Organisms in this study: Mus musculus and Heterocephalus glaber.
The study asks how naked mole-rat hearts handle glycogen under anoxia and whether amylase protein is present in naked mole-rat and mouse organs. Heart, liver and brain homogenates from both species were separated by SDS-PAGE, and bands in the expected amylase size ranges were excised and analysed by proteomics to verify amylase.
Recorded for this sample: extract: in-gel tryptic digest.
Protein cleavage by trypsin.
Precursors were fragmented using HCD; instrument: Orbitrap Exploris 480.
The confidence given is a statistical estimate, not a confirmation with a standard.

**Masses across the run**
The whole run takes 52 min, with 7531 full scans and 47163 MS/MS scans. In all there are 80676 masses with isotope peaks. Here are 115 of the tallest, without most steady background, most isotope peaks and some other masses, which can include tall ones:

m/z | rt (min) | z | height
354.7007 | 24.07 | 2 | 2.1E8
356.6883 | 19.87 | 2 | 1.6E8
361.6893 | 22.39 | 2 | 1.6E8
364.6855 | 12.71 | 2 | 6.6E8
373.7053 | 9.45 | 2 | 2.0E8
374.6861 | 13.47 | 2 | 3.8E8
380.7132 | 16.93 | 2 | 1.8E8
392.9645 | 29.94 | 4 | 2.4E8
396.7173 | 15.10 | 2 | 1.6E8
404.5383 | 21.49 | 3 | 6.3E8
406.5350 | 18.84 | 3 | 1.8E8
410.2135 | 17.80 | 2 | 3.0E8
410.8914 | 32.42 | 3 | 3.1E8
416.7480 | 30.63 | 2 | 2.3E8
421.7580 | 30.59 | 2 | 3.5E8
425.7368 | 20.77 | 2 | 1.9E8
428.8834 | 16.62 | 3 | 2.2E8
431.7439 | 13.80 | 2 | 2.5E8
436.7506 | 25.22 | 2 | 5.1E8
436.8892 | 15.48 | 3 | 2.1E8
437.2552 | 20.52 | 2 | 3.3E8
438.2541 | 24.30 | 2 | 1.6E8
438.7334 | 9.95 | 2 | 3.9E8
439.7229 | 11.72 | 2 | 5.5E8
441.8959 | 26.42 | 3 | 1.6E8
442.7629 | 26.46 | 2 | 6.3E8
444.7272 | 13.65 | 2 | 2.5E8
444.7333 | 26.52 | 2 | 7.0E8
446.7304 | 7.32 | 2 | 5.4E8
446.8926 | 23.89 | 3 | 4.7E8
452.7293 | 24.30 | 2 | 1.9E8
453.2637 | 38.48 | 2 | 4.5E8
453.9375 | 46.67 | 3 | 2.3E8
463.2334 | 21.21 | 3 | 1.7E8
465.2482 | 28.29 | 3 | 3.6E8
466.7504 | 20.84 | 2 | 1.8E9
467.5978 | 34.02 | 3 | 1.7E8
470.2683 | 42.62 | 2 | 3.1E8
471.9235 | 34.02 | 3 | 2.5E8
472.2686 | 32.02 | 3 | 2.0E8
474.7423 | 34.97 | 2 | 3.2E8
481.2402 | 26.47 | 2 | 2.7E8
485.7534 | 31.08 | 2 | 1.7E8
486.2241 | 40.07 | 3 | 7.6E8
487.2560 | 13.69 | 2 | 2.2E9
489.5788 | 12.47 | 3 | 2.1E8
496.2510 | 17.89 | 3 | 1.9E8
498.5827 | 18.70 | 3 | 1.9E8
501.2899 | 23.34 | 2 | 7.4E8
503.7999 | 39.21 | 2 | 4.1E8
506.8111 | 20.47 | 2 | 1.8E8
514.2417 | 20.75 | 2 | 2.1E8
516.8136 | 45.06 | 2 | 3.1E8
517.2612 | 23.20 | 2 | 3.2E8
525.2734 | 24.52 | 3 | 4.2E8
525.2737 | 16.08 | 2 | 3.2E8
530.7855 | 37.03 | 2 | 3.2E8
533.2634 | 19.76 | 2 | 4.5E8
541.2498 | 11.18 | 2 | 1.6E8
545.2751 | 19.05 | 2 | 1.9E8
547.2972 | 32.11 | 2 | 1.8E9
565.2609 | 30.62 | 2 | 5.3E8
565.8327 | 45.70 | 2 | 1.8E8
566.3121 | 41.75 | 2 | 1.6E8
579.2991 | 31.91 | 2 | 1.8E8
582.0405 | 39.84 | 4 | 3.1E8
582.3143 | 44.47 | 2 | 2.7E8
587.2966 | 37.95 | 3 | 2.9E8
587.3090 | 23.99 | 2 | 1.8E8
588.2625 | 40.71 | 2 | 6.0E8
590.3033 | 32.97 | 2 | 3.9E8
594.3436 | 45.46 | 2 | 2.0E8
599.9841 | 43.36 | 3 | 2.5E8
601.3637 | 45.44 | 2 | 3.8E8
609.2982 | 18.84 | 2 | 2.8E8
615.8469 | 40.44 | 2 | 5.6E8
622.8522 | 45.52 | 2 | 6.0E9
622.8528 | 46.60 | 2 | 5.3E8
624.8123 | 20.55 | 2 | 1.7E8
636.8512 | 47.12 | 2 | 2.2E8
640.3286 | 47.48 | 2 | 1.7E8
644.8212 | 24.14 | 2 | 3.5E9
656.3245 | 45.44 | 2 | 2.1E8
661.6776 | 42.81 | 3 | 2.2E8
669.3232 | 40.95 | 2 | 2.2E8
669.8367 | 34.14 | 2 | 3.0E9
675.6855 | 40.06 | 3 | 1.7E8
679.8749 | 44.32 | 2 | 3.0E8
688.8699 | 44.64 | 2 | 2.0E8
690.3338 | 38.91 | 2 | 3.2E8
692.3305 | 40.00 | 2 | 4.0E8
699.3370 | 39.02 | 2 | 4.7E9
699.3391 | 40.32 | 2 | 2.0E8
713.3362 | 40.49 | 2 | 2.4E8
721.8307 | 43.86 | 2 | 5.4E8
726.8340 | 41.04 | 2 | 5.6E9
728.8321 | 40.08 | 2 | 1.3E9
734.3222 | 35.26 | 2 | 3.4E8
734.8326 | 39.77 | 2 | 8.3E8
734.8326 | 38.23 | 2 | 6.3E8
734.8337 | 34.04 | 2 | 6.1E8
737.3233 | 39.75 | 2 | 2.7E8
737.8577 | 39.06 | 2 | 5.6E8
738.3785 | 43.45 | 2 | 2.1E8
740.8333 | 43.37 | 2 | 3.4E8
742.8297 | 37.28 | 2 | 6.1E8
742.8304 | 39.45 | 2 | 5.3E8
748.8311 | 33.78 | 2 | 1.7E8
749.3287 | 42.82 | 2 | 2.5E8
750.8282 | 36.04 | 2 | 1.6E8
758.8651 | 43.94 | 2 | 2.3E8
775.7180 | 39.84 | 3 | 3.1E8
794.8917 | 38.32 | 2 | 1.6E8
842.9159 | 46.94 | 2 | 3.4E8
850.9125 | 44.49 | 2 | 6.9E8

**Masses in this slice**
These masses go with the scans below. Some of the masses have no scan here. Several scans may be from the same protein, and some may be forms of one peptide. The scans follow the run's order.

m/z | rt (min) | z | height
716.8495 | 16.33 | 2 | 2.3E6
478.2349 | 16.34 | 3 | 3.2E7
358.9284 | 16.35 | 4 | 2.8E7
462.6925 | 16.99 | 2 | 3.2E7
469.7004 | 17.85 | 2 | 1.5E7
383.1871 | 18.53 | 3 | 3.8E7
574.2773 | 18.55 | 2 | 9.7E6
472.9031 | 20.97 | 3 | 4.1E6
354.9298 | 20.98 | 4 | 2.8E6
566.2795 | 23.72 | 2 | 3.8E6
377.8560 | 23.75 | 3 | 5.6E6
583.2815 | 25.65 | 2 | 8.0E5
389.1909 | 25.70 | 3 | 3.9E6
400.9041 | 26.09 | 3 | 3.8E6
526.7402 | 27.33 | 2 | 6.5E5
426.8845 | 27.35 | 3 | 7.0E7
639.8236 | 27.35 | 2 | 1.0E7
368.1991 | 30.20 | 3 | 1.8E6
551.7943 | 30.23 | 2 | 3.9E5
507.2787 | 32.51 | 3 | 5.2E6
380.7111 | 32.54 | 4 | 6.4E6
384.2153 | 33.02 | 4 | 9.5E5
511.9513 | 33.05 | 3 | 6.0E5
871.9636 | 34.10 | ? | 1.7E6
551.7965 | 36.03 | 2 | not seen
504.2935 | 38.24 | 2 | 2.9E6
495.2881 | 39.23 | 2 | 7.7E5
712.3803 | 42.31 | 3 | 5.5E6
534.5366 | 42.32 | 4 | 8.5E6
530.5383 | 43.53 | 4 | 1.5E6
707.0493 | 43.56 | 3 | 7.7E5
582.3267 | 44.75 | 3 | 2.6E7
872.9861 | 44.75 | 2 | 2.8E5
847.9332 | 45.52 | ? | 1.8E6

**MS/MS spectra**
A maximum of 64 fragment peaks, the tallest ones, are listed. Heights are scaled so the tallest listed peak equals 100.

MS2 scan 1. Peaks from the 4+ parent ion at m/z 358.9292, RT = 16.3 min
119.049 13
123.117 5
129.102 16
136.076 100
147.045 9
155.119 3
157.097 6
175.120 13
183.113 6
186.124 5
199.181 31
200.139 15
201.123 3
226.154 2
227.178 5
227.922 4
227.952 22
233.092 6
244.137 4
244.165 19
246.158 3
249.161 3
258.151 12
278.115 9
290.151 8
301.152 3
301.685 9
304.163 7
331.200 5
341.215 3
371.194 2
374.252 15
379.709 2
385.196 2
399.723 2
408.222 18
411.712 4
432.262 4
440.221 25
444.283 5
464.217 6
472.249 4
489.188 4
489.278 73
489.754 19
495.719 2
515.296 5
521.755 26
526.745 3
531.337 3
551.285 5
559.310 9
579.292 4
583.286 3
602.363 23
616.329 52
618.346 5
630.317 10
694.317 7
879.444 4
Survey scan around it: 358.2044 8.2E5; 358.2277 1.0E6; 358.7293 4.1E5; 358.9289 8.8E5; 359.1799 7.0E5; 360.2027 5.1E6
Interpretation: YNLYGKDM(+15.99)KER [0.99]
Fragment assignments: immonium Y 136.08, y1+ 175.12, y4-CH4SO++ 258.15, b2+ 278.12, y4++ 290.15, int. GKD 301.15, y2+ 304.16, y7-CH4SO++ 408.22, y6++ 411.71, y3+ 432.26, y7++ 440.22, int. YGKD 464.22, y8-CH4SO++ 489.75, y4-CH4SO+ 515.30, y8++ 521.76, y4+ 579.29, y5+ 694.32, y7+ 879.44
Apparently also in the isolation window: VGDLSPK, 2+, precursor 358.20. Ions: b2+ 157.10, y2+ 244.17, y3+ 331.20, y4+ 444.28, y5+ 559.31, y6+ 616.33

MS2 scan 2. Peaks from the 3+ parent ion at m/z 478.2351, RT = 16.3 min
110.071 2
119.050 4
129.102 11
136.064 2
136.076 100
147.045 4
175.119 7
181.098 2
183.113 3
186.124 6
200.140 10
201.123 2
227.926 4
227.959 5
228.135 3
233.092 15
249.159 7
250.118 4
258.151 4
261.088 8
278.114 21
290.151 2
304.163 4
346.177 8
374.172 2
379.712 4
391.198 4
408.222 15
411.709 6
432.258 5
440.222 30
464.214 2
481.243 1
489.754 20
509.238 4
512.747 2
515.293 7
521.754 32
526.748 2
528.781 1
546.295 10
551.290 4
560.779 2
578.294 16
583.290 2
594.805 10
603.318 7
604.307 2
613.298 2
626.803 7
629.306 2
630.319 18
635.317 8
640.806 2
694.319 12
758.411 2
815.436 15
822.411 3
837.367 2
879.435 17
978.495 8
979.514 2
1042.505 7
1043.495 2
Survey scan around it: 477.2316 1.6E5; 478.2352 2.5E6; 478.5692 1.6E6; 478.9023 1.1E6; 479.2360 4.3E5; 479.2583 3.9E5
The same neutral mass as scan 1, at another charge and at about the same time. Shared peaks include that scan's y2+, y3+, y4++, y5+, y6++, y7+, y7++ and y8++.
Interpretation: YNLYGKDM(+15.99)KER [0.99]
Fragment assignments: immonium Y 136.08, y1+ 175.12, int. GK 186.12, int. NL-CO 200.14, int. NL 228.14, a2+ 250.12, y4-CH4SO++ 258.15, b2-NH3+ 261.09, b2+ 278.11, y4++ 290.15, y2+ 304.16, b3-NH3+ 374.17, y6-CH4SO++ 379.71, b3+ 391.20, y7-CH4SO++ 408.22, y6++ 411.71, y3+ 432.26, y7++ 440.22, int. YGKD 464.21, y8-CH4SO++ 489.75, y8-H2O++ 512.75, y4-CH4SO+ 515.29, y8++ 521.75, y9-CH4SO++ 546.30, y9++ 578.29, y10-CH4SO++ 603.32, y10-NH3++ 626.80, y5-CH4SO+ 630.32, y10++ 635.32, y5+ 694.32, y6-CH4SO+ 758.41, y7-CH4SO+ 815.44, y6+ 822.41, b7-NH3+ 837.37, y7+ 879.44, y8-CH4SO+ 978.50, y8+ 1042.51

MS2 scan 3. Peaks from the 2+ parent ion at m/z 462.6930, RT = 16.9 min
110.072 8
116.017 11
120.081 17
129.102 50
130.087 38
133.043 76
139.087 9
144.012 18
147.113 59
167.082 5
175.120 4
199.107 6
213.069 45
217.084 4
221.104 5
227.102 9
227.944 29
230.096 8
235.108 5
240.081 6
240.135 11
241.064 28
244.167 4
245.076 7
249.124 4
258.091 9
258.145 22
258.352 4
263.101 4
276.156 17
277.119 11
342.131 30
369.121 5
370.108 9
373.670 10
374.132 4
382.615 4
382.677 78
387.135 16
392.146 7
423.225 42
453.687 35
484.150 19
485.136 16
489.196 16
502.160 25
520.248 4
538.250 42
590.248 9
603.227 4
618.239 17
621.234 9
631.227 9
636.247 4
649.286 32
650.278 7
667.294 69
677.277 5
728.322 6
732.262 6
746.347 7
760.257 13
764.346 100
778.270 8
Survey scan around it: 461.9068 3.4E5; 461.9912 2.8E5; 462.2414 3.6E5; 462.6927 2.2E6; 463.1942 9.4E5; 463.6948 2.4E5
Interpretation: C(+57.02)PEDFEK [0.99]
Fragment assignments: immonium F 120.08, y1-H2O+ 129.10, y1-NH3+ 130.09, a1+ 133.04, y1+ 147.11, int. PE-CO 199.11, int. ED-CO 217.08, int. PE 227.10, a2+ 230.10, int. DF-CO 235.11, b2-H2O+ 240.08, int. ED 245.08, int. FE-CO 249.12, b2+ 258.09, y2-H2O+ 258.15, int. DF 263.10, y2+ 276.16, int. FE 277.12, int. PED 342.13, b3-H2O+ 369.12, y6-H2O++ 373.67, int. EDF-H2O 374.13, y6++ 382.68, b3+ 387.14, int. EDF 392.15, y3+ 423.23, precursor-H2O++ 453.69, b4-H2O+ 484.15, int. PEDF 489.20, b4+ 502.16, y4+ 538.25, int. PEDFE 618.24, y5-H2O+ 649.29, y5+ 667.29, b6-H2O+ 760.26, y6+ 764.35, b6+ 778.27

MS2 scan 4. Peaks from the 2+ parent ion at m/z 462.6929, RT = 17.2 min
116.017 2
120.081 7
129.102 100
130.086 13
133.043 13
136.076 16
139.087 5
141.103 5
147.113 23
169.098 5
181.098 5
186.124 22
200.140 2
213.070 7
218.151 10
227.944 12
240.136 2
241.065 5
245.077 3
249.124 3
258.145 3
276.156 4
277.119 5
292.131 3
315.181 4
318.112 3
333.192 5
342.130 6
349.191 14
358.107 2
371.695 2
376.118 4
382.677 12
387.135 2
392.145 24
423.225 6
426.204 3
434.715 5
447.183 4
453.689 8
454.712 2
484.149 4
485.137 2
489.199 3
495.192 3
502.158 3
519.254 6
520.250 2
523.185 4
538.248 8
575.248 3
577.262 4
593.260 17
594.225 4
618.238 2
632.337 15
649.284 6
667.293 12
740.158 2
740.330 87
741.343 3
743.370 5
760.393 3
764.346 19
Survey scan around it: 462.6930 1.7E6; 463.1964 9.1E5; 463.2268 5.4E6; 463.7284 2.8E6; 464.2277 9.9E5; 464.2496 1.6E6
The same precursor as scan 3 and at about the same time. Shared peaks include scan 3's b4+, y1+, y2+, y3+, y4+, y5+, y6+ and y6++.
Interpretation: C(+57.02)PEDFEK [0.99]
Fragment assignments: immonium F 120.08, y1-H2O+ 129.10, y1-NH3+ 130.09, a1+ 133.04, y1+ 147.11, y2-H2O+ 258.15, y2+ 276.16, int. PED 342.13, y6++ 382.68, b3+ 387.14, int. EDF 392.15, y3+ 423.23, precursor-H2O++ 453.69, b4-H2O+ 484.15, int. PEDF 489.20, b4+ 502.16, y4+ 538.25, int. PEDFE 618.24, y5-H2O+ 649.28, y5+ 667.29, y6+ 764.35
Apparently also in the isolation window: GKFEDMAK, 2+, precursor 463.23. Ions: b2+ 186.12, y2+ 218.15, b3+ 333.19, y3+ 349.19, b5+ 577.26, y5+ 593.26, y6+ 740.33

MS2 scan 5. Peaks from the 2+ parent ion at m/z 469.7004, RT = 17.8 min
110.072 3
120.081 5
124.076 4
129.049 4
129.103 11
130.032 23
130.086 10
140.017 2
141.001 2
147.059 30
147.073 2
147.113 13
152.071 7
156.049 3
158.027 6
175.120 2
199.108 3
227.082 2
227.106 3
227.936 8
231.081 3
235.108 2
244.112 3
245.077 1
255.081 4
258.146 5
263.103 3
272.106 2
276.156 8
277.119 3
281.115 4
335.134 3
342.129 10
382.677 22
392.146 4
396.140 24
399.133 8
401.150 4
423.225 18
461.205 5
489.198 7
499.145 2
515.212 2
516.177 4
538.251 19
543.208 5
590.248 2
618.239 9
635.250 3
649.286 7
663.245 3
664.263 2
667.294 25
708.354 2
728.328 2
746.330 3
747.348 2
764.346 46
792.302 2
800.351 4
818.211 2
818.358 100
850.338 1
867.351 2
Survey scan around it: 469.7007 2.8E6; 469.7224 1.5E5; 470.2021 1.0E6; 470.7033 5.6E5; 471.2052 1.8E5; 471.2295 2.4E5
Compared with scan 3, the neutral mass is about 14.01 Da heavier. Shared peaks include that scan's y1+, y2+, y3+, y4+, y5+, y6+ and y6++. Shifted by that mass: scan 3's b2+ to 272.11, b3+ to 401.15, b4+ to 516.18.
Interpretation: C(+71.04)PEDFEK [0.90]
Fragment assignments: immonium F 120.08, y1-H2O+ 129.10, y1-NH3+ 130.09, a1+ 147.06, y1+ 147.11, int. DF-CO 235.11, a2+ 244.11, int. ED 245.08, y2-H2O+ 258.15, int. DF 263.10, b2+ 272.11, y2+ 276.16, int. FE 277.12, int. PED 342.13, y6++ 382.68, int. EDF 392.15, b3+ 401.15, y3+ 423.23, int. PEDF 489.20, b4+ 516.18, y4+ 538.25, int. PEDFE 618.24, a5+ 635.25, y5-H2O+ 649.29, b5+ 663.25, y5+ 667.29, y6-H2O+ 746.33, y6+ 764.35

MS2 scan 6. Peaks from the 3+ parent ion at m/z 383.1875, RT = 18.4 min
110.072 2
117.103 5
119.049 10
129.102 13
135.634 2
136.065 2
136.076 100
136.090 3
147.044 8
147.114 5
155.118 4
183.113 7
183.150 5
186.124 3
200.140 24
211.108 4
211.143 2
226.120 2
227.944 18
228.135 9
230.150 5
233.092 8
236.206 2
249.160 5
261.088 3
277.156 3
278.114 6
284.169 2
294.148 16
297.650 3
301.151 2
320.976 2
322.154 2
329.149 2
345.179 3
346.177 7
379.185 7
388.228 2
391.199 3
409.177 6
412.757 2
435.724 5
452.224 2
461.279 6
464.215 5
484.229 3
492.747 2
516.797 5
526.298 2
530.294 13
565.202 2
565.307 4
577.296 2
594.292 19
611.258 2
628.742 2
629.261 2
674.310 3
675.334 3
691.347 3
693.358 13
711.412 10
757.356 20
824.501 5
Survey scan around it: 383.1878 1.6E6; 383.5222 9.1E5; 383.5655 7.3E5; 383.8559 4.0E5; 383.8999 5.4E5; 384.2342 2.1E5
Against scan 2, this peptide measures about 285.14 Da lighter. Recurring here: that scan's b2+ and b3+. Shifted by that mass, divided by the ion's charge: that scan's y3+ to 147.11 (y1+ here), y5+ to 409.18 (y3+ here), y7+ to 594.29 (y5+ here), y7++ to 297.65 (y5++ here), y8+ to 757.36 (y6+ here).
Interpretation: YNLYGKDM(+15.99)K [0.99]
Fragment assignments: y1-H2O+ 129.10, immonium Y 136.08, y1+ 147.11, int. GK 186.12, int. NL-CO 200.14, int. NL 228.14, y2-CH4SO+ 230.15, int. LY-CO 249.16, b2-NH3+ 261.09, int. LY 277.16, b2+ 278.11, y2+ 294.15, y5++ 297.65, int. GKD 301.15, y3-CH4SO+ 345.18, y6++ 379.19, b3+ 391.20, y3+ 409.18, y7++ 435.72, int. YGKD 464.22, y8-NH3++ 484.23, y8++ 492.75, y5-CH4SO+ 530.29, y5+ 594.29, y6-CH4SO+ 693.36, y6+ 757.36

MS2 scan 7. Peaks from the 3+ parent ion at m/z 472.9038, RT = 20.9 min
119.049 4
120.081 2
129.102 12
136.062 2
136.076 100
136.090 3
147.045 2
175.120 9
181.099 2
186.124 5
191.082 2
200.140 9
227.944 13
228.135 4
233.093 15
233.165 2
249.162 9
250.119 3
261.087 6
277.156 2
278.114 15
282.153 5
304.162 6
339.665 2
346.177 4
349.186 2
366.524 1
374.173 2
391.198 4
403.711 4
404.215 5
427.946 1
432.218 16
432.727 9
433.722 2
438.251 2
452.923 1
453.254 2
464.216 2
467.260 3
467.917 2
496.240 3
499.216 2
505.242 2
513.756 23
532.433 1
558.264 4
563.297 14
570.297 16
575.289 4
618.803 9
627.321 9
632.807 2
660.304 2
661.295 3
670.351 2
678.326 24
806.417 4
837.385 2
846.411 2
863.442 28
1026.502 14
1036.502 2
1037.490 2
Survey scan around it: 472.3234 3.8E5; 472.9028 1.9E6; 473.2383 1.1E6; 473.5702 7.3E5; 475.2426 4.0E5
Relative to scan 2, the neutral mass is about 15.99 Da lighter. Shared peaks include scan 2's b2+, b3+, y1+ and y2+. Shifted by that mass, divided by the ion's charge: that scan's y4++ to 282.15, y5+ to 678.33, y6+ to 806.42, y6++ to 403.71, y7+ to 863.44.
Interpretation: YNLYGKDMKER [0.99]
Fragment assignments: immonium Y 136.08, y1+ 175.12, int. GK 186.12, int. NL-CO 200.14, int. NL 228.14, int. LY-CO 249.16, a2+ 250.12, b2-NH3+ 261.09, int. LY 277.16, b2+ 278.11, y4++ 282.15, y2+ 304.16, y5++ 339.67, int. YGK 349.19, b3-NH3+ 374.17, b3+ 391.20, y6++ 403.71, y7++ 432.22, int. YGKD 464.22, y8-NH3++ 505.24, y8++ 513.76, y4+ 563.30, y9++ 570.30, y10-NH3++ 618.80, y10++ 627.32, y5-NH3+ 661.30, y5+ 678.33, y6+ 806.42, b7-NH3+ 837.39, y7-NH3+ 846.41, y7+ 863.44, y8+ 1026.50

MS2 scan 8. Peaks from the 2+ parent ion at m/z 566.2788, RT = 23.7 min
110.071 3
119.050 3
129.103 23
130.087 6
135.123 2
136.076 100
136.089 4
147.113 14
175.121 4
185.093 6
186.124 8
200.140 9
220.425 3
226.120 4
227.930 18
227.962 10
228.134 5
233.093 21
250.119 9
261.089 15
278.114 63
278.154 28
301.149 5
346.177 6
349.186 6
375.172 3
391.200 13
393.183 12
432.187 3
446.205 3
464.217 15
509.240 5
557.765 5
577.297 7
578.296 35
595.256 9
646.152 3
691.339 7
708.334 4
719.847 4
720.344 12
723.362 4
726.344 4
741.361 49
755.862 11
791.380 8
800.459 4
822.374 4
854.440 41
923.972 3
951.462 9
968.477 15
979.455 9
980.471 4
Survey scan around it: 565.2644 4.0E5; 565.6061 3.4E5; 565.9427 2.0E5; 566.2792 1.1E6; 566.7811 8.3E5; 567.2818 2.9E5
Compared with scan 6, this peptide measures about 16.00 Da lighter. The peaks in common include that scan's b2+, b3+ and y1+. Shifted by that mass: scan 6's y2+ to 278.15, y3+ to 393.18, y5+ to 578.30, y6+ to 741.36.
Interpretation: YNLYGKDMK [0.99]
Fragment assignments: y1-H2O+ 129.10, y1-NH3+ 130.09, immonium Y 136.08, y1+ 147.11, int. GK 186.12, int. NL-CO 200.14, int. NL 228.13, a2+ 250.12, b2-NH3+ 261.09, b2+ 278.11, y2+ 278.15, int. GKD 301.15, int. YGK 349.19, y3-H2O+ 375.17, b3+ 391.20, y3+ 393.18, int. YGKD 464.22, precursor-NH3++ 557.77, y5+ 578.30, y6-H2O+ 723.36, y6+ 741.36, y7+ 854.44, y8-NH3+ 951.46, y8+ 968.48

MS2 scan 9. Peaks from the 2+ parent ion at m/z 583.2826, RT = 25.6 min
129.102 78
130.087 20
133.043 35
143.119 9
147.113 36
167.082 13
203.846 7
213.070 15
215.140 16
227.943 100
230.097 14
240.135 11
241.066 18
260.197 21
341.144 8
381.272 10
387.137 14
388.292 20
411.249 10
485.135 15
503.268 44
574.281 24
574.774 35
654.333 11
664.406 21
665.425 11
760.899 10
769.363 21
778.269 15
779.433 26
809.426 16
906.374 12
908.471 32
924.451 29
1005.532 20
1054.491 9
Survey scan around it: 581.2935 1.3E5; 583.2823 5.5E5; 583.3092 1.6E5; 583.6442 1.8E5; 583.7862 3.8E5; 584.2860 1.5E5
Compared with scan 3, this peptide measures about 241.18 Da heavier. Shared peaks include that scan's b3+, b6+ and y1+. Moved by the same mass, divided by the ion's charge: scan 3's y3+ to 664.41 (y5+ here), y4+ to 779.43 (y6+ here), y5+ to 908.47 (y7+ here), y6+ to 1005.53 (y8+ here), y6++ to 503.27 (y8++ here).
Interpretation: C(+57.02)PEDFEKLK [0.99]
Fragment assignments: y1-H2O+ 129.10, y1-NH3+ 130.09, a1+ 133.04, y1+ 147.11, a2+ 230.10, y2+ 260.20, b3+ 387.14, y3+ 388.29, y8++ 503.27, precursor-H2O++ 574.28, precursor-NH3++ 574.77, y5+ 664.41, b6+ 778.27, y6+ 779.43, b7+ 906.37, y7+ 908.47, y8+ 1005.53

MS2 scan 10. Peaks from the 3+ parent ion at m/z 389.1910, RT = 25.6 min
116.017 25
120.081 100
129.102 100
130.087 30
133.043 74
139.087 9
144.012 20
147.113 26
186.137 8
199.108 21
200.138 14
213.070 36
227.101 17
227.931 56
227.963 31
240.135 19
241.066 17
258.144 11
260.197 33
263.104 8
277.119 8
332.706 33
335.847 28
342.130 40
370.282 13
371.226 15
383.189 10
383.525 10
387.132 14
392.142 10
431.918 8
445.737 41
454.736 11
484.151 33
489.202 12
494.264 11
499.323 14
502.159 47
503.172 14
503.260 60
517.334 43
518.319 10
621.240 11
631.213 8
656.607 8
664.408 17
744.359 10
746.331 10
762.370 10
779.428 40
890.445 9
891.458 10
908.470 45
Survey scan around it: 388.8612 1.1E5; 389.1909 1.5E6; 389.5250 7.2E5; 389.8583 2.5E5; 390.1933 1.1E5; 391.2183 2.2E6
Same neutral mass as scan 9, at another charge and at about the same time. Recurring here: that scan's b3+, y1+, y2+, y5+, y6+, y7+ and y8++.
Interpretation: C(+57.02)PEDFEKLK [0.99]
Fragment assignments: immonium F 120.08, y1-H2O+ 129.10, y1-NH3+ 130.09, a1+ 133.04, y1+ 147.11, y3-NH3++ 186.14, int. PE-CO 199.11, int. PE 227.10, int. EK-H2O 240.14, int. EK 258.14, y2+ 260.20, int. DF 263.10, int. FE 277.12, y5++ 332.71, y8+++ 335.85, int. PED 342.13, y3-H2O+ 370.28, int. EKL 371.23, precursor-H2O+++ 383.19, precursor-H2O+++ isotope 383.53, b3+ 387.13, int. EDF 392.14, y7-H2O++ 445.74, y7++ 454.74, b4-H2O+ 484.15, y8-H2O++ 494.26, y4-H2O+ 499.32, b4+ 502.16, y8++ 503.26, y4+ 517.33, b5-H2O+ 631.21, y5+ 664.41, int. PEDFEK 746.33, y6+ 779.43, y7-H2O+ 890.45, y7-NH3+ 891.46, y7+ 908.47

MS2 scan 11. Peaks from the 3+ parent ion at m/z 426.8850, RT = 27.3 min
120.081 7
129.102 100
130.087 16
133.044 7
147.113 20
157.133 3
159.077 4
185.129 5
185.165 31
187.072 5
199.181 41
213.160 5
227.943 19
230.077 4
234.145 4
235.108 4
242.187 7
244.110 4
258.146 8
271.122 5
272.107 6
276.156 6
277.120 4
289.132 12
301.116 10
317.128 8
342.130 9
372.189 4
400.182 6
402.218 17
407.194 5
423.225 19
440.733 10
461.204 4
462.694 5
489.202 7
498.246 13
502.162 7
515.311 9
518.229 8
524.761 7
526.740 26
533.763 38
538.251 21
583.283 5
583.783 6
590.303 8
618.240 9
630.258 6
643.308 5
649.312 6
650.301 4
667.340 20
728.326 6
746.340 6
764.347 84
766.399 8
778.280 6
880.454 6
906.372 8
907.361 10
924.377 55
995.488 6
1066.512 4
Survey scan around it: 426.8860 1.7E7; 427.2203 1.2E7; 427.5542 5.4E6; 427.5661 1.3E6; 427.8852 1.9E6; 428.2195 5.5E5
Relative to scan 3, the neutral mass is about 354.26 Da heavier. The peaks in common include scan 3's y1+, y2+, y3+, y4+ and y6+.
Interpretation: LIKC(+57.02)PEDFEK [0.99]
Fragment assignments: immonium F 120.08, y1-H2O+ 129.10, y1-NH3+ 130.09, immonium C(cam) 133.04, y1+ 147.11, a2+ 199.18, int. IK 242.19, y2-H2O+ 258.15, y2+ 276.16, int. FE 277.12, int. KC(+57.02) 289.13, int. PED 342.13, int. IKC(+57.02) 402.22, y3+ 423.23, y7++ 462.69, int. PEDF 489.20, int. C(+57.02)PED 502.16, y8-NH3++ 518.23, y8++ 526.74, y4+ 538.25, y9++ 583.28, y9++ isotope 583.78, int. PEDFE 618.24, y6-H2O+ 746.34, y6+ 764.35, y7-H2O+ 906.37, y7+ 924.38

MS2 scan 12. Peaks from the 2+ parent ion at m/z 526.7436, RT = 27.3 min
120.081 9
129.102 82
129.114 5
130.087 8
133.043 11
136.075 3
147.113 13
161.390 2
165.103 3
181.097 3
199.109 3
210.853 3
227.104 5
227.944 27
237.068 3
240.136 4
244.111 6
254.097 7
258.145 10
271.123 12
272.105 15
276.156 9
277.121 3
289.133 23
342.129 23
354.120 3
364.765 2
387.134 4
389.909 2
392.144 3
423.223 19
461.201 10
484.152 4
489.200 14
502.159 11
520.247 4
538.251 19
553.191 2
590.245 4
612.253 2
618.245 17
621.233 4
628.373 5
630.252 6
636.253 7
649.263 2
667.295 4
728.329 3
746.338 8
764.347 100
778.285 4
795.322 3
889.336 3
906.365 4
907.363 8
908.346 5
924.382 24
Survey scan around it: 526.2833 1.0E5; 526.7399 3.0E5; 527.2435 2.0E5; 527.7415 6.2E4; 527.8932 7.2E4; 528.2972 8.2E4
Against scan 3, this peptide measures about 128.10 Da heavier. Recurring here: that scan's y1+, y2+, y3+, y4+, y5+ and y6+. Shifted by that mass: scan 3's b4+ to 630.25 (b5+ here), b6+ to 906.37 (b7+ here).
Interpretation: KC(+57.02)PEDFEK [0.90]
Fragment assignments: immonium F 120.08, y1-H2O+ 129.10, y1-NH3+ 130.09, immonium C(cam) 133.04, y1+ 147.11, int. PE-CO 199.11, int. PE 227.10, y2-H2O+ 258.15, b2-H2O+ 271.12, b2-NH3+ 272.11, y2+ 276.16, int. FE 277.12, b2+ 289.13, int. PED 342.13, int. C(+57.02)PE 387.13, int. EDF 392.14, y3+ 423.22, int. PEDF 489.20, int. C(+57.02)PED 502.16, y4+ 538.25, int. PEDFE 618.25, b5+ 630.25, y5+ 667.30, y6-H2O+ 746.34, y6+ 764.35, b7-NH3+ 889.34, b7+ 906.37, y7+ 924.38

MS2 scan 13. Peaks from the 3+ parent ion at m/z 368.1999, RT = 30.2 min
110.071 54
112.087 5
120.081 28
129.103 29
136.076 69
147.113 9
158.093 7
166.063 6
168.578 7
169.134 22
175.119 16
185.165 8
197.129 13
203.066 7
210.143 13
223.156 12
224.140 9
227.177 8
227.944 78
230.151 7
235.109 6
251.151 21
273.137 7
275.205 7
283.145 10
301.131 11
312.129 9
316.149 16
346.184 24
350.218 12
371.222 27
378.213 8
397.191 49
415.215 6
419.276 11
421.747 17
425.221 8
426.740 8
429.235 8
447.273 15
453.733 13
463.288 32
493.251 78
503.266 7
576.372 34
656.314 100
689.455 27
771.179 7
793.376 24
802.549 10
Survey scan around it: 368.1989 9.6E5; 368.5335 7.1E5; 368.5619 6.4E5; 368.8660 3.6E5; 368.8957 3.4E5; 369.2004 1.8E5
Interpretation: PVLHYFNGR [0.99]
Fragment assignments: immonium H 110.07, immonium R-NH3 112.09, immonium F 120.08, immonium Y 136.08, y1-NH3+ 158.09, a2+ 169.13, y1+ 175.12, b2+ 197.13, int. LH-CO 223.16, b4++ 224.14, int. LH 251.15, int. HY-CO 273.14, int. HY 301.13, y3+ 346.18, int. VLH 350.22, y6++ 397.19, a4+ 419.28, b4+ 447.27, y7++ 453.73, y4+ 493.25, y8++ 503.27, y5+ 656.31, y6+ 793.38

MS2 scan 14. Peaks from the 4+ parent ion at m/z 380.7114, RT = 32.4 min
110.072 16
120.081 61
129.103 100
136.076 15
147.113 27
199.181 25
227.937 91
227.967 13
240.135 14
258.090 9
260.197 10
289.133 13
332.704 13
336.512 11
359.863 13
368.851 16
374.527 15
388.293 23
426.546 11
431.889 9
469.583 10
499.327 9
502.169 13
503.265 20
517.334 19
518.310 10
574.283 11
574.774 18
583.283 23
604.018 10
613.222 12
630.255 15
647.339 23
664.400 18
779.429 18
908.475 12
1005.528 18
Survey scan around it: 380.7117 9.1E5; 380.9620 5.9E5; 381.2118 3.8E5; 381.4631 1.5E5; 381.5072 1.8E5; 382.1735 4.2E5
Against scan 11, this peptide measures about 241.18 Da heavier. The peaks in common include that scan's y1+. Moved by the same mass, divided by the ion's charge: that scan's y2+ to 517.33 (y4+ here), y3+ to 664.40 (y5+ here), y4+ to 779.43 (y6+ here), y6+ to 1005.53 (y8+ here), y7++ to 583.28 (y9++ here).
Interpretation: LIKC(+57.02)PEDFEKLK [0.99]
Fragment assignments: immonium F 120.08, y1-H2O+ 129.10, y1+ 147.11, a2+ 199.18, int. C(+57.02)P 258.09, y2+ 260.20, int. KC(+57.02) 289.13, y5++ 332.70, y3+ 388.29, y10+++ 431.89, y11+++ 469.58, y4-H2O+ 499.33, y8++ 503.27, y4+ 517.33, y9-H2O++ 574.28, y9-NH3++ 574.77, y9++ 583.28, y5+ 664.40, y6+ 779.43, y7+ 908.48, y8+ 1005.53

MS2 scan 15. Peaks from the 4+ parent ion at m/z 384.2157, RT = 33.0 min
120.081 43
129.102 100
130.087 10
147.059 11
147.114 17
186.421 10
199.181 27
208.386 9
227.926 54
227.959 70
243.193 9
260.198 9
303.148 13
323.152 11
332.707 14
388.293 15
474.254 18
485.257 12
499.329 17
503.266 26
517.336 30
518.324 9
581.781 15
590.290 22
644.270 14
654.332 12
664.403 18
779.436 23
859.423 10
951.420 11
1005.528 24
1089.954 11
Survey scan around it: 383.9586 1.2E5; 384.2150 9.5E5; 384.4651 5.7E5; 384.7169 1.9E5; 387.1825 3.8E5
Relative to scan 14, this peptide measures about 14.02 Da heavier. Recurring here: that scan's y2+, y3+, y4+, y5+, y5++, y6+, y8+ and y8++. Moved by the same mass, divided by the ion's charge: that scan's y9++ to 590.29, y11+++ to 474.25.
Interpretation: LIKC(+71.04)PEDFEKLK [0.90]
Fragment assignments: immonium F 120.08, y1-H2O+ 129.10, y1-NH3+ 130.09, y1+ 147.11, a2+ 199.18, y2+ 260.20, int. KC(+71.04) 303.15, y5++ 332.71, y3+ 388.29, y11+++ 474.25, y4-H2O+ 499.33, y8++ 503.27, y4+ 517.34, y9-NH3++ 581.78, y9++ 590.29, y10++ 654.33, y5+ 664.40, y6+ 779.44, y8+ 1005.53

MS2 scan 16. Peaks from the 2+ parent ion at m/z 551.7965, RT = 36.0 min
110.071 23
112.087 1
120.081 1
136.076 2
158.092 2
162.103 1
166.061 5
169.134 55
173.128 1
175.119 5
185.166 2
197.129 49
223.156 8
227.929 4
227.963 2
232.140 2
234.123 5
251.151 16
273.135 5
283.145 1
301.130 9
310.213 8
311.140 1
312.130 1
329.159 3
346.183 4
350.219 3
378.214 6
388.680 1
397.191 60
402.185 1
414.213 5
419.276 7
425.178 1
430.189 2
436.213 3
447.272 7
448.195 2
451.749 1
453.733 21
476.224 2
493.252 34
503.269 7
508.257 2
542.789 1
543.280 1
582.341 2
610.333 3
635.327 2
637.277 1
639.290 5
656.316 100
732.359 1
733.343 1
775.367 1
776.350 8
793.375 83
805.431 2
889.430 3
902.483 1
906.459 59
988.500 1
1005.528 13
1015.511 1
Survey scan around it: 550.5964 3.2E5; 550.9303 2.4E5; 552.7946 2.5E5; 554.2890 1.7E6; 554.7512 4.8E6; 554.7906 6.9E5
The same neutral mass as scan 13, at another charge, but 6 min later. Shared peaks include scan 13's y1+, y3+, y4+, y5+, y6+, y6++, y7++ and y8++.
Interpretation: PVLHYFNGR [0.99]
Fragment assignments: immonium H 110.07, immonium R-NH3 112.09, immonium F 120.08, immonium Y 136.08, y1-NH3+ 158.09, a2+ 169.13, y1+ 175.12, b2+ 197.13, int. LH-CO 223.16, y2+ 232.14, int. LH 251.15, int. HY-CO 273.14, int. YF-CO 283.15, int. HY 301.13, b3+ 310.21, int. YF 311.14, y3-NH3+ 329.16, y3+ 346.18, int. VLH 350.22, y6-NH3++ 388.68, y6++ 397.19, int. LHY 414.21, a4+ 419.28, b4+ 447.27, int. HYF 448.20, y7++ 453.73, y4-NH3+ 476.22, y4+ 493.25, y8++ 503.27, precursor-H2O++ 542.79, precursor-NH3++ 543.28, a5+ 582.34, b5+ 610.33, y5-NH3+ 639.29, y5+ 656.32, y6-NH3+ 776.35, y6+ 793.38, y7-NH3+ 889.43, y7+ 906.46, y8-NH3+ 988.50, y8+ 1005.53

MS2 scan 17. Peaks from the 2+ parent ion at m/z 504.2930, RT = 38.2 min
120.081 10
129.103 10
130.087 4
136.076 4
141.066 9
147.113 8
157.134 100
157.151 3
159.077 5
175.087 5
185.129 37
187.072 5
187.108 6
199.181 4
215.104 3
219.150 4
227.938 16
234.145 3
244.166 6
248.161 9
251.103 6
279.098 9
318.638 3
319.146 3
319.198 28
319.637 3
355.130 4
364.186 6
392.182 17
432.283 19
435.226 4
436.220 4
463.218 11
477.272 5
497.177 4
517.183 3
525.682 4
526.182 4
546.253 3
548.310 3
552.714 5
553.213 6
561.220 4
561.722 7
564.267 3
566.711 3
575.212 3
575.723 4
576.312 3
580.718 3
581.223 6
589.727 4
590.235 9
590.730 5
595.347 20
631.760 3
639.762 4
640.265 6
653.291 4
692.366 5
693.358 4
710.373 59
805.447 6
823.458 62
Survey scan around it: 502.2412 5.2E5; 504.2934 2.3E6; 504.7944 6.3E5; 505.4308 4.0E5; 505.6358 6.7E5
Interpretation: AILN(+0.98)YIATK [0.99]
Fragment assignments: y1-H2O+ 129.10, y1-NH3+ 130.09, immonium Y 136.08, y1+ 147.11, a2+ 157.13, b2+ 185.13, y2+ 248.16, int. N(+0.98)Y-CO 251.10, int. N(+0.98)Y 279.10, y3+ 319.20, int. LN(+0.98)Y 392.18, y4+ 432.28, int. N(+0.98)YIA 463.22, y5+ 595.35, y6-H2O+ 692.37, y6+ 710.37, y7-H2O+ 805.45, y7+ 823.46

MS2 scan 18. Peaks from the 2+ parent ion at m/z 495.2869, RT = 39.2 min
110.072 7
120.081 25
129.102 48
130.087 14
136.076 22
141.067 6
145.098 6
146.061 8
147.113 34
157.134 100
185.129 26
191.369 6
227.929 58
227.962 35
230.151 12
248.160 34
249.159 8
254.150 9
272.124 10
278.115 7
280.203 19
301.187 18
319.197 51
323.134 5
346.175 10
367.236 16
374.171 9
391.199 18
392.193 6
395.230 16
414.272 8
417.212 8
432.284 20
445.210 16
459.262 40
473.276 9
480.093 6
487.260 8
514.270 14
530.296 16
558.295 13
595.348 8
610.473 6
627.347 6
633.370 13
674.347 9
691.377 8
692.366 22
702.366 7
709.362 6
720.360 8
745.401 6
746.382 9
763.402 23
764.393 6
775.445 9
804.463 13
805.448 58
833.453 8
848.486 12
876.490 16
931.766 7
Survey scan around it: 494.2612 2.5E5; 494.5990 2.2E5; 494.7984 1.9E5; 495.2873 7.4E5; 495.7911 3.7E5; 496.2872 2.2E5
Against scan 17, this peptide measures about 18.01 Da lighter. Shared peaks include scan 17's b2+, y1+, y2+, y3+, y4+ and y5+. Shifted by that mass: that scan's y6+ to 692.37, y7+ to 805.45.
Interpretation: AILN(-17.03)YIATK [0.75]
Fragment assignments: y1-H2O+ 129.10, y1-NH3+ 130.09, immonium Y 136.08, y1+ 147.11, a2+ 157.13, b2+ 185.13, y2-H2O+ 230.15, y2+ 248.16, b3-H2O+ 280.20, y3-H2O+ 301.19, y3+ 319.20, a4+ 367.24, int. LN(-17.03)Y 374.17, b4+ 395.23, y4-H2O+ 414.27, y4+ 432.28, int. N(-17.03)YIA 445.21, int. ILN(-17.03)Y 487.26, a5+ 530.30, b5+ 558.30, y5+ 595.35, y6-H2O+ 674.35, y6+ 692.37, y7+ 805.45

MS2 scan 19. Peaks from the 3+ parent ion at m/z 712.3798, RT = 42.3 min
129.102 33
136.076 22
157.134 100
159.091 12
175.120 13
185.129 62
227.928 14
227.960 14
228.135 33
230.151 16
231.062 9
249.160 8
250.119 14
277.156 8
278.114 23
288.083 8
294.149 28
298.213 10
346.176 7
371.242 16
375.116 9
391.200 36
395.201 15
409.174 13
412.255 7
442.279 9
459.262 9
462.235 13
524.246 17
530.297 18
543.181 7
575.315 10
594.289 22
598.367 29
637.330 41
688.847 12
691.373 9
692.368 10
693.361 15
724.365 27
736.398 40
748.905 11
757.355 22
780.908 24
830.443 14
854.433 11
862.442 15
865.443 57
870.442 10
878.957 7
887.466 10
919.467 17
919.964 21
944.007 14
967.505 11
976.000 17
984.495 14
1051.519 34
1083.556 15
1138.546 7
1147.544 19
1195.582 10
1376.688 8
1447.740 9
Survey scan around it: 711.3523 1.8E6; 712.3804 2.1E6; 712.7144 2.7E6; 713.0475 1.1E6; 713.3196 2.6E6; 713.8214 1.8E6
Against scan 6, this peptide measures about 987.58 Da heavier. Shared peaks include scan 6's y2+, y3+, y5+ and y6+.
Interpretation: AILNYIATKYNLYGKDM(+15.99)K [0.99]
Fragment assignments: y1-H2O+ 129.10, immonium Y 136.08, a2+ 157.13, b2+ 185.13, int. LN 228.14, y2-CH4SO+ 230.15, int. YI-CO 249.16, int. NY-CO 250.12, int. YI 277.16, int. NY 278.11, y2+ 294.15, b3+ 298.21, int. LNY 391.20, y3+ 409.17, b4+ 412.26, int. NYIA 462.24, y5-CH4SO+ 530.30, b5+ 575.32, y5+ 594.29, y11++ 688.85, y12-CH4SO++ 692.37, y6-CH4SO+ 693.36, y12++ 724.37, y13-CH4SO++ 748.91, y6+ 757.36, y13++ 780.91, y14-CH4SO++ 830.44, y14++ 862.44, y7+ 870.44, y15-CH4SO++ 887.47, y15++ 919.47, y15++ isotope 919.96, y16-CH4SO++ 944.01, y16++ 976.00, y9+ 1147.54, y11+ 1376.69

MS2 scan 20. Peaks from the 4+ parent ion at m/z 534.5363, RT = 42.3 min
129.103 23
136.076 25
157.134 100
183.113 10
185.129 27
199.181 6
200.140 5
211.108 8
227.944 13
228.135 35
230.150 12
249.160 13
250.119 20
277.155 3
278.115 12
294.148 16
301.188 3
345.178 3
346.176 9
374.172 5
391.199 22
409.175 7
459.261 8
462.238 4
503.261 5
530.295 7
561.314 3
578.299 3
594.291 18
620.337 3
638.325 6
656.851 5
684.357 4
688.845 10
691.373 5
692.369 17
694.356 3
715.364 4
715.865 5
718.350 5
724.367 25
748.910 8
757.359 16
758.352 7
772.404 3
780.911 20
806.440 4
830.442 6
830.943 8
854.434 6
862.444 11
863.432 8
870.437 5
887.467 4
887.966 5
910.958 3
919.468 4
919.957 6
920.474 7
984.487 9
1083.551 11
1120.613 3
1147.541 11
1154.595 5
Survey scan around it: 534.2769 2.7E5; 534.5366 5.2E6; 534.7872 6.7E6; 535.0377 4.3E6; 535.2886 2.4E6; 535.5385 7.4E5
The same neutral mass as scan 19, in a different charge state and at about the same time. Recurring here: that scan's y6+, y7+, y9+, y11++, y12++, y13++, y14++ and y15++.
Interpretation: AILNYIATKYNLYGKDM(+15.99)K [0.99]
Fragment assignments: y1-H2O+ 129.10, immonium Y 136.08, a2+ 157.13, b2+ 185.13, int. LN-CO 200.14, int. LN 228.14, y2-CH4SO+ 230.15, int. YI-CO 249.16, int. NY-CO 250.12, int. YI 277.16, int. NY 278.12, y2+ 294.15, int. ATK 301.19, y3-CH4SO+ 345.18, int. LNY 391.20, y3+ 409.18, int. NYIA 462.24, y5-CH4SO+ 530.30, y5+ 594.29, y10++ 638.33, y11-CH4SO++ 656.85, y11++ 688.85, y12-CH4SO++ 692.37, y12-H2O++ 715.36, y12-NH3++ 715.87, y12++ 724.37, y13-CH4SO++ 748.91, y6+ 757.36, y13-NH3++ 772.40, y13++ 780.91, y7-CH4SO+ 806.44, y14-CH4SO++ 830.44, y14-CH4SO++ isotope 830.94, y14++ 862.44, y7+ 870.44, y15-CH4SO++ 887.47, y15-CH4SO++ isotope 887.97, y15-NH3++ 910.96, y15++ 919.47, y8+ 984.49, y9-CH4SO+ 1083.55, y9+ 1147.54

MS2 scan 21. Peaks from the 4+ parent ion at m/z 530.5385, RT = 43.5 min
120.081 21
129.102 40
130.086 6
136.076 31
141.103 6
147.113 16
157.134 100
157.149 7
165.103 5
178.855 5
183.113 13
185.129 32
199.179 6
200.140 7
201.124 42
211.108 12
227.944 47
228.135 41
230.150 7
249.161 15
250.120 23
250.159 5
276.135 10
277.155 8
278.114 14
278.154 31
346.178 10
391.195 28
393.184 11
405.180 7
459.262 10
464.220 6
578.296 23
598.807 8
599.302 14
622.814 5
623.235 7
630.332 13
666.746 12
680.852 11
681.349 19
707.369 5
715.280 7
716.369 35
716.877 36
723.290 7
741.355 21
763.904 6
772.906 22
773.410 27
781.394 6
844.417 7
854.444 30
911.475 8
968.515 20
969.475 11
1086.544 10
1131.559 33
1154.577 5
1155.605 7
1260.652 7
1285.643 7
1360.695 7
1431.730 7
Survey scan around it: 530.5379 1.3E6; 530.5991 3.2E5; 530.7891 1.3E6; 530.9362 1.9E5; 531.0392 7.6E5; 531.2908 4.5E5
Relative to scan 20, the neutral mass is about 15.99 Da lighter. Recurring here: that scan's b2+. Shifted by that mass: scan 20's y2+ to 278.15, y3+ to 393.18, y5+ to 578.30, y6+ to 741.36, y7+ to 854.44.
Interpretation: AILNYIATKYNLYGKDMK [0.99]
Fragment assignments: y1-H2O+ 129.10, y1-NH3+ 130.09, immonium Y 136.08, y1+ 147.11, a2+ 157.13, b2+ 185.13, int. LN-CO 200.14, int. LN 228.14, int. TK 230.15, int. YI-CO 249.16, int. NY-CO 250.12, int. YI 277.16, int. NY 278.11, y2+ 278.15, int. LNY 391.20, y3+ 393.18, y5+ 578.30, y10++ 630.33, y11++ 680.85, y12-H2O++ 707.37, y12++ 716.37, y12++ isotope 716.88, y6+ 741.36, y13-H2O++ 763.90, y13++ 772.91, y13++ isotope 773.41, y7+ 854.44, y15++ 911.48, y9+ 1131.56, y11+ 1360.70, y12+ 1431.73

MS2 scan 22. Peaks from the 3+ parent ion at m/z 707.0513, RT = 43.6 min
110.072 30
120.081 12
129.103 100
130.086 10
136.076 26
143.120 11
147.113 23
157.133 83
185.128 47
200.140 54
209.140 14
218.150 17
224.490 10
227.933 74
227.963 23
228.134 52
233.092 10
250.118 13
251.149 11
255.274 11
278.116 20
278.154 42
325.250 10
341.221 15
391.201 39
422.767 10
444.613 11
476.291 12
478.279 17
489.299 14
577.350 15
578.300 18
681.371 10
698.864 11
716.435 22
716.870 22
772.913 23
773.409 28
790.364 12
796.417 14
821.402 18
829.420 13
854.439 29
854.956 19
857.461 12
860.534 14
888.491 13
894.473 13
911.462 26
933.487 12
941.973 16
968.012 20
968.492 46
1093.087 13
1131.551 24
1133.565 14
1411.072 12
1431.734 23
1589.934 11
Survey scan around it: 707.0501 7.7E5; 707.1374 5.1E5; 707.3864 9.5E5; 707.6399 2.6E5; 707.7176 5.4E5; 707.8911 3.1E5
The same neutral mass as scan 21, in a different charge state and at about the same time. Recurring here: scan 21's y1+, y2+, y5+, y7+, y9+, y12+, y13++ and y15++.
Interpretation: AILNYIATKYNLYGKDMK [0.99]
Fragment assignments: y1-H2O+ 129.10, y1-NH3+ 130.09, immonium Y 136.08, y1+ 147.11, a2+ 157.13, b2+ 185.13, y2+ 278.15, int. ILN 341.22, int. LNY 391.20, y5+ 578.30, b12-NH3++ 681.37, y13++ 772.91, y13++ isotope 773.41, y7+ 854.44, y15++ 911.46, y16++ 968.01, y8+ 968.49, y9+ 1131.55, y12+ 1431.73

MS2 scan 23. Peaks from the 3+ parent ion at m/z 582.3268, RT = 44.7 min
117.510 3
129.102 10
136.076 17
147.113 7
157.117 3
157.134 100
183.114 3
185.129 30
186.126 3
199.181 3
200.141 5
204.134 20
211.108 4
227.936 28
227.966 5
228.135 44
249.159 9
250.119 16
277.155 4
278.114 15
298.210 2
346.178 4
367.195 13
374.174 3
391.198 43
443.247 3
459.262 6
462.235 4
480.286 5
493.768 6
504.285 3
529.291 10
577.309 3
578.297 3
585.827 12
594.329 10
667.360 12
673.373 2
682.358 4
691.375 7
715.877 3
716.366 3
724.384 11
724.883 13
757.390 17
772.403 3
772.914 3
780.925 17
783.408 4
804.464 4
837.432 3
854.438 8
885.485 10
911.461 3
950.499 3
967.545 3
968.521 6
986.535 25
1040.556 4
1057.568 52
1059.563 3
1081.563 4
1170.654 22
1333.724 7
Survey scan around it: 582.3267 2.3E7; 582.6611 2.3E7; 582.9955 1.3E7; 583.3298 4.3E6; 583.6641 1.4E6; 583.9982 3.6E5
Against scan 21, this peptide measures about 374.17 Da lighter. Recurring here: scan 21's b2+ and y1+. Moved by the same mass, divided by the ion's charge: scan 21's y5+ to 204.13 (y2+ here), y6+ to 367.20 (y3+ here), y7+ to 480.29 (y4+ here), y9+ to 757.39 (y6+ here), y10++ to 443.25 (y7++ here).
Interpretation: AILNYIATKYNLYGK [0.99]
Fragment assignments: y1-H2O+ 129.10, immonium Y 136.08, y1+ 147.11, a2+ 157.13, b2+ 185.13, y2-H2O+ 186.13, int. LN-CO 200.14, y2+ 204.13, int. LN 228.14, int. YI-CO 249.16, int. NY-CO 250.12, int. YI 277.16, int. NY 278.11, b3+ 298.21, y3+ 367.20, int. LNY 391.20, y7++ 443.25, int. NYIA 462.24, y4+ 480.29, y8++ 493.77, int. ILNY 504.29, y9++ 529.29, y5-NH3+ 577.31, y10++ 585.83, y5+ 594.33, y11++ 667.36, y12-NH3++ 715.88, y12++ 724.38, y12++ isotope 724.88, y6+ 757.39, y13-NH3++ 772.40, y13++ 780.93, y7+ 885.49, y8-H2O+ 968.52, y8+ 986.54, y9-NH3+ 1040.56, y9+ 1057.57, y10+ 1170.65, y11+ 1333.72

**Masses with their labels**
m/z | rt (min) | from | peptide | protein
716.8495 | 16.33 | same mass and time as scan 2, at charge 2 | YNLYGKDM(+15.99)KER | Glutathione S-transferase (G5BC72)
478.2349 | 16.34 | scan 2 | YNLYGKDM(+15.99)KER | Glutathione S-transferase (G5BC72)
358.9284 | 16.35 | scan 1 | YNLYGKDM(+15.99)KER | Glutathione S-transferase (G5BC72)
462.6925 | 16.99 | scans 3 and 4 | C(+57.02)PEDFEK | Glutathione S-transferase (G5BC72)
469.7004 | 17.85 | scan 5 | C(+71.04)PEDFEK | Glutathione S-transferase (G5BC72)
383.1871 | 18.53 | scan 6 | YNLYGKDM(+15.99)K | Glutathione S-transferase (G5BC72)
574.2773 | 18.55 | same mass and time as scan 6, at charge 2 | YNLYGKDM(+15.99)K | Glutathione S-transferase (G5BC72)
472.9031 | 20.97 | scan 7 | YNLYGKDMKER | Glutathione S-transferase (G5BC72)
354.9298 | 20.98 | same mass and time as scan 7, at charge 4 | YNLYGKDMKER | Glutathione S-transferase (G5BC72)
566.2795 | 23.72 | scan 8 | YNLYGKDMK | Glutathione S-transferase (G5BC72)
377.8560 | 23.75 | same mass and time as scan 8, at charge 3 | YNLYGKDMK | Glutathione S-transferase (G5BC72)
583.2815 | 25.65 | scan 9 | C(+57.02)PEDFEKLK | Glutathione S-transferase (G5BC72)
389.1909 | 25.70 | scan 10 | C(+57.02)PEDFEKLK | Glutathione S-transferase (G5BC72)
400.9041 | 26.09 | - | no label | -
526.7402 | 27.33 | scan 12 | KC(+57.02)PEDFEK | Glutathione S-transferase (G5BC72)
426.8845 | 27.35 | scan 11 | LIKC(+57.02)PEDFEK | Glutathione S-transferase (G5BC72)
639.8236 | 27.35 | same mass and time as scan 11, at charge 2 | LIKC(+57.02)PEDFEK | Glutathione S-transferase (G5BC72)
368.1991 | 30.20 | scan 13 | PVLHYFNGR | Glutathione S-transferase (G5BC72)
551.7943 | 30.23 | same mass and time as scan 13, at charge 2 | PVLHYFNGR | Glutathione S-transferase (G5BC72)
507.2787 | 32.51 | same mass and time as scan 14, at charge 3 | LIKC(+57.02)PEDFEKLK | Glutathione S-transferase (G5BC72)
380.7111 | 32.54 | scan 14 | LIKC(+57.02)PEDFEKLK | Glutathione S-transferase (G5BC72)
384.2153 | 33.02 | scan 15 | LIKC(+71.04)PEDFEKLK | Glutathione S-transferase (G5BC72)
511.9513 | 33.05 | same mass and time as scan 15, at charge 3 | LIKC(+71.04)PEDFEKLK | Glutathione S-transferase (G5BC72)
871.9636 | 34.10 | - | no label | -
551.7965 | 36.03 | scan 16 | PVLHYFNGR | Glutathione S-transferase (G5BC72)
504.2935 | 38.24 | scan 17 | AILN(+0.98)YIATK | Glutathione S-transferase (G5BC72) (or a close relative)
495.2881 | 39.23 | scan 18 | AILN(-17.03)YIATK (uncertain) | Glutathione S-transferase (G5BC72) (or a close relative), if the peptide is right
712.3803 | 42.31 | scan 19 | AILNYIATKYNLYGKDM(+15.99)K | Glutathione S-transferase (G5BC72)
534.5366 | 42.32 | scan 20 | AILNYIATKYNLYGKDM(+15.99)K | Glutathione S-transferase (G5BC72)
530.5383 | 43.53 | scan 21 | AILNYIATKYNLYGKDMK | Glutathione S-transferase (G5BC72)
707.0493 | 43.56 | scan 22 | AILNYIATKYNLYGKDMK | Glutathione S-transferase (G5BC72)
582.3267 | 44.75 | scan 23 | AILNYIATKYNLYGK | Glutathione S-transferase (G5BC72)
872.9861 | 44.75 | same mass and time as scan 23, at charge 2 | AILNYIATKYNLYGK | Glutathione S-transferase (G5BC72)
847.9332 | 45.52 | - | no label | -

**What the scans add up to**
- Scans 1, 2, 3, 4, 5, 6, 7, 8, 9, 10, 11, 12, 13, 14, 15, 16, 17, 19, 20, 21, 22 and 23: 11 peptides of Glutathione S-transferase (LOC101714852, G5BC72, Heterocephalus glaber). These scans cover residues 5-13, 34-45 and 70-89 of its 222 residues. 1 of the peptides could also come from a close relative. Scan 18 may belong here too.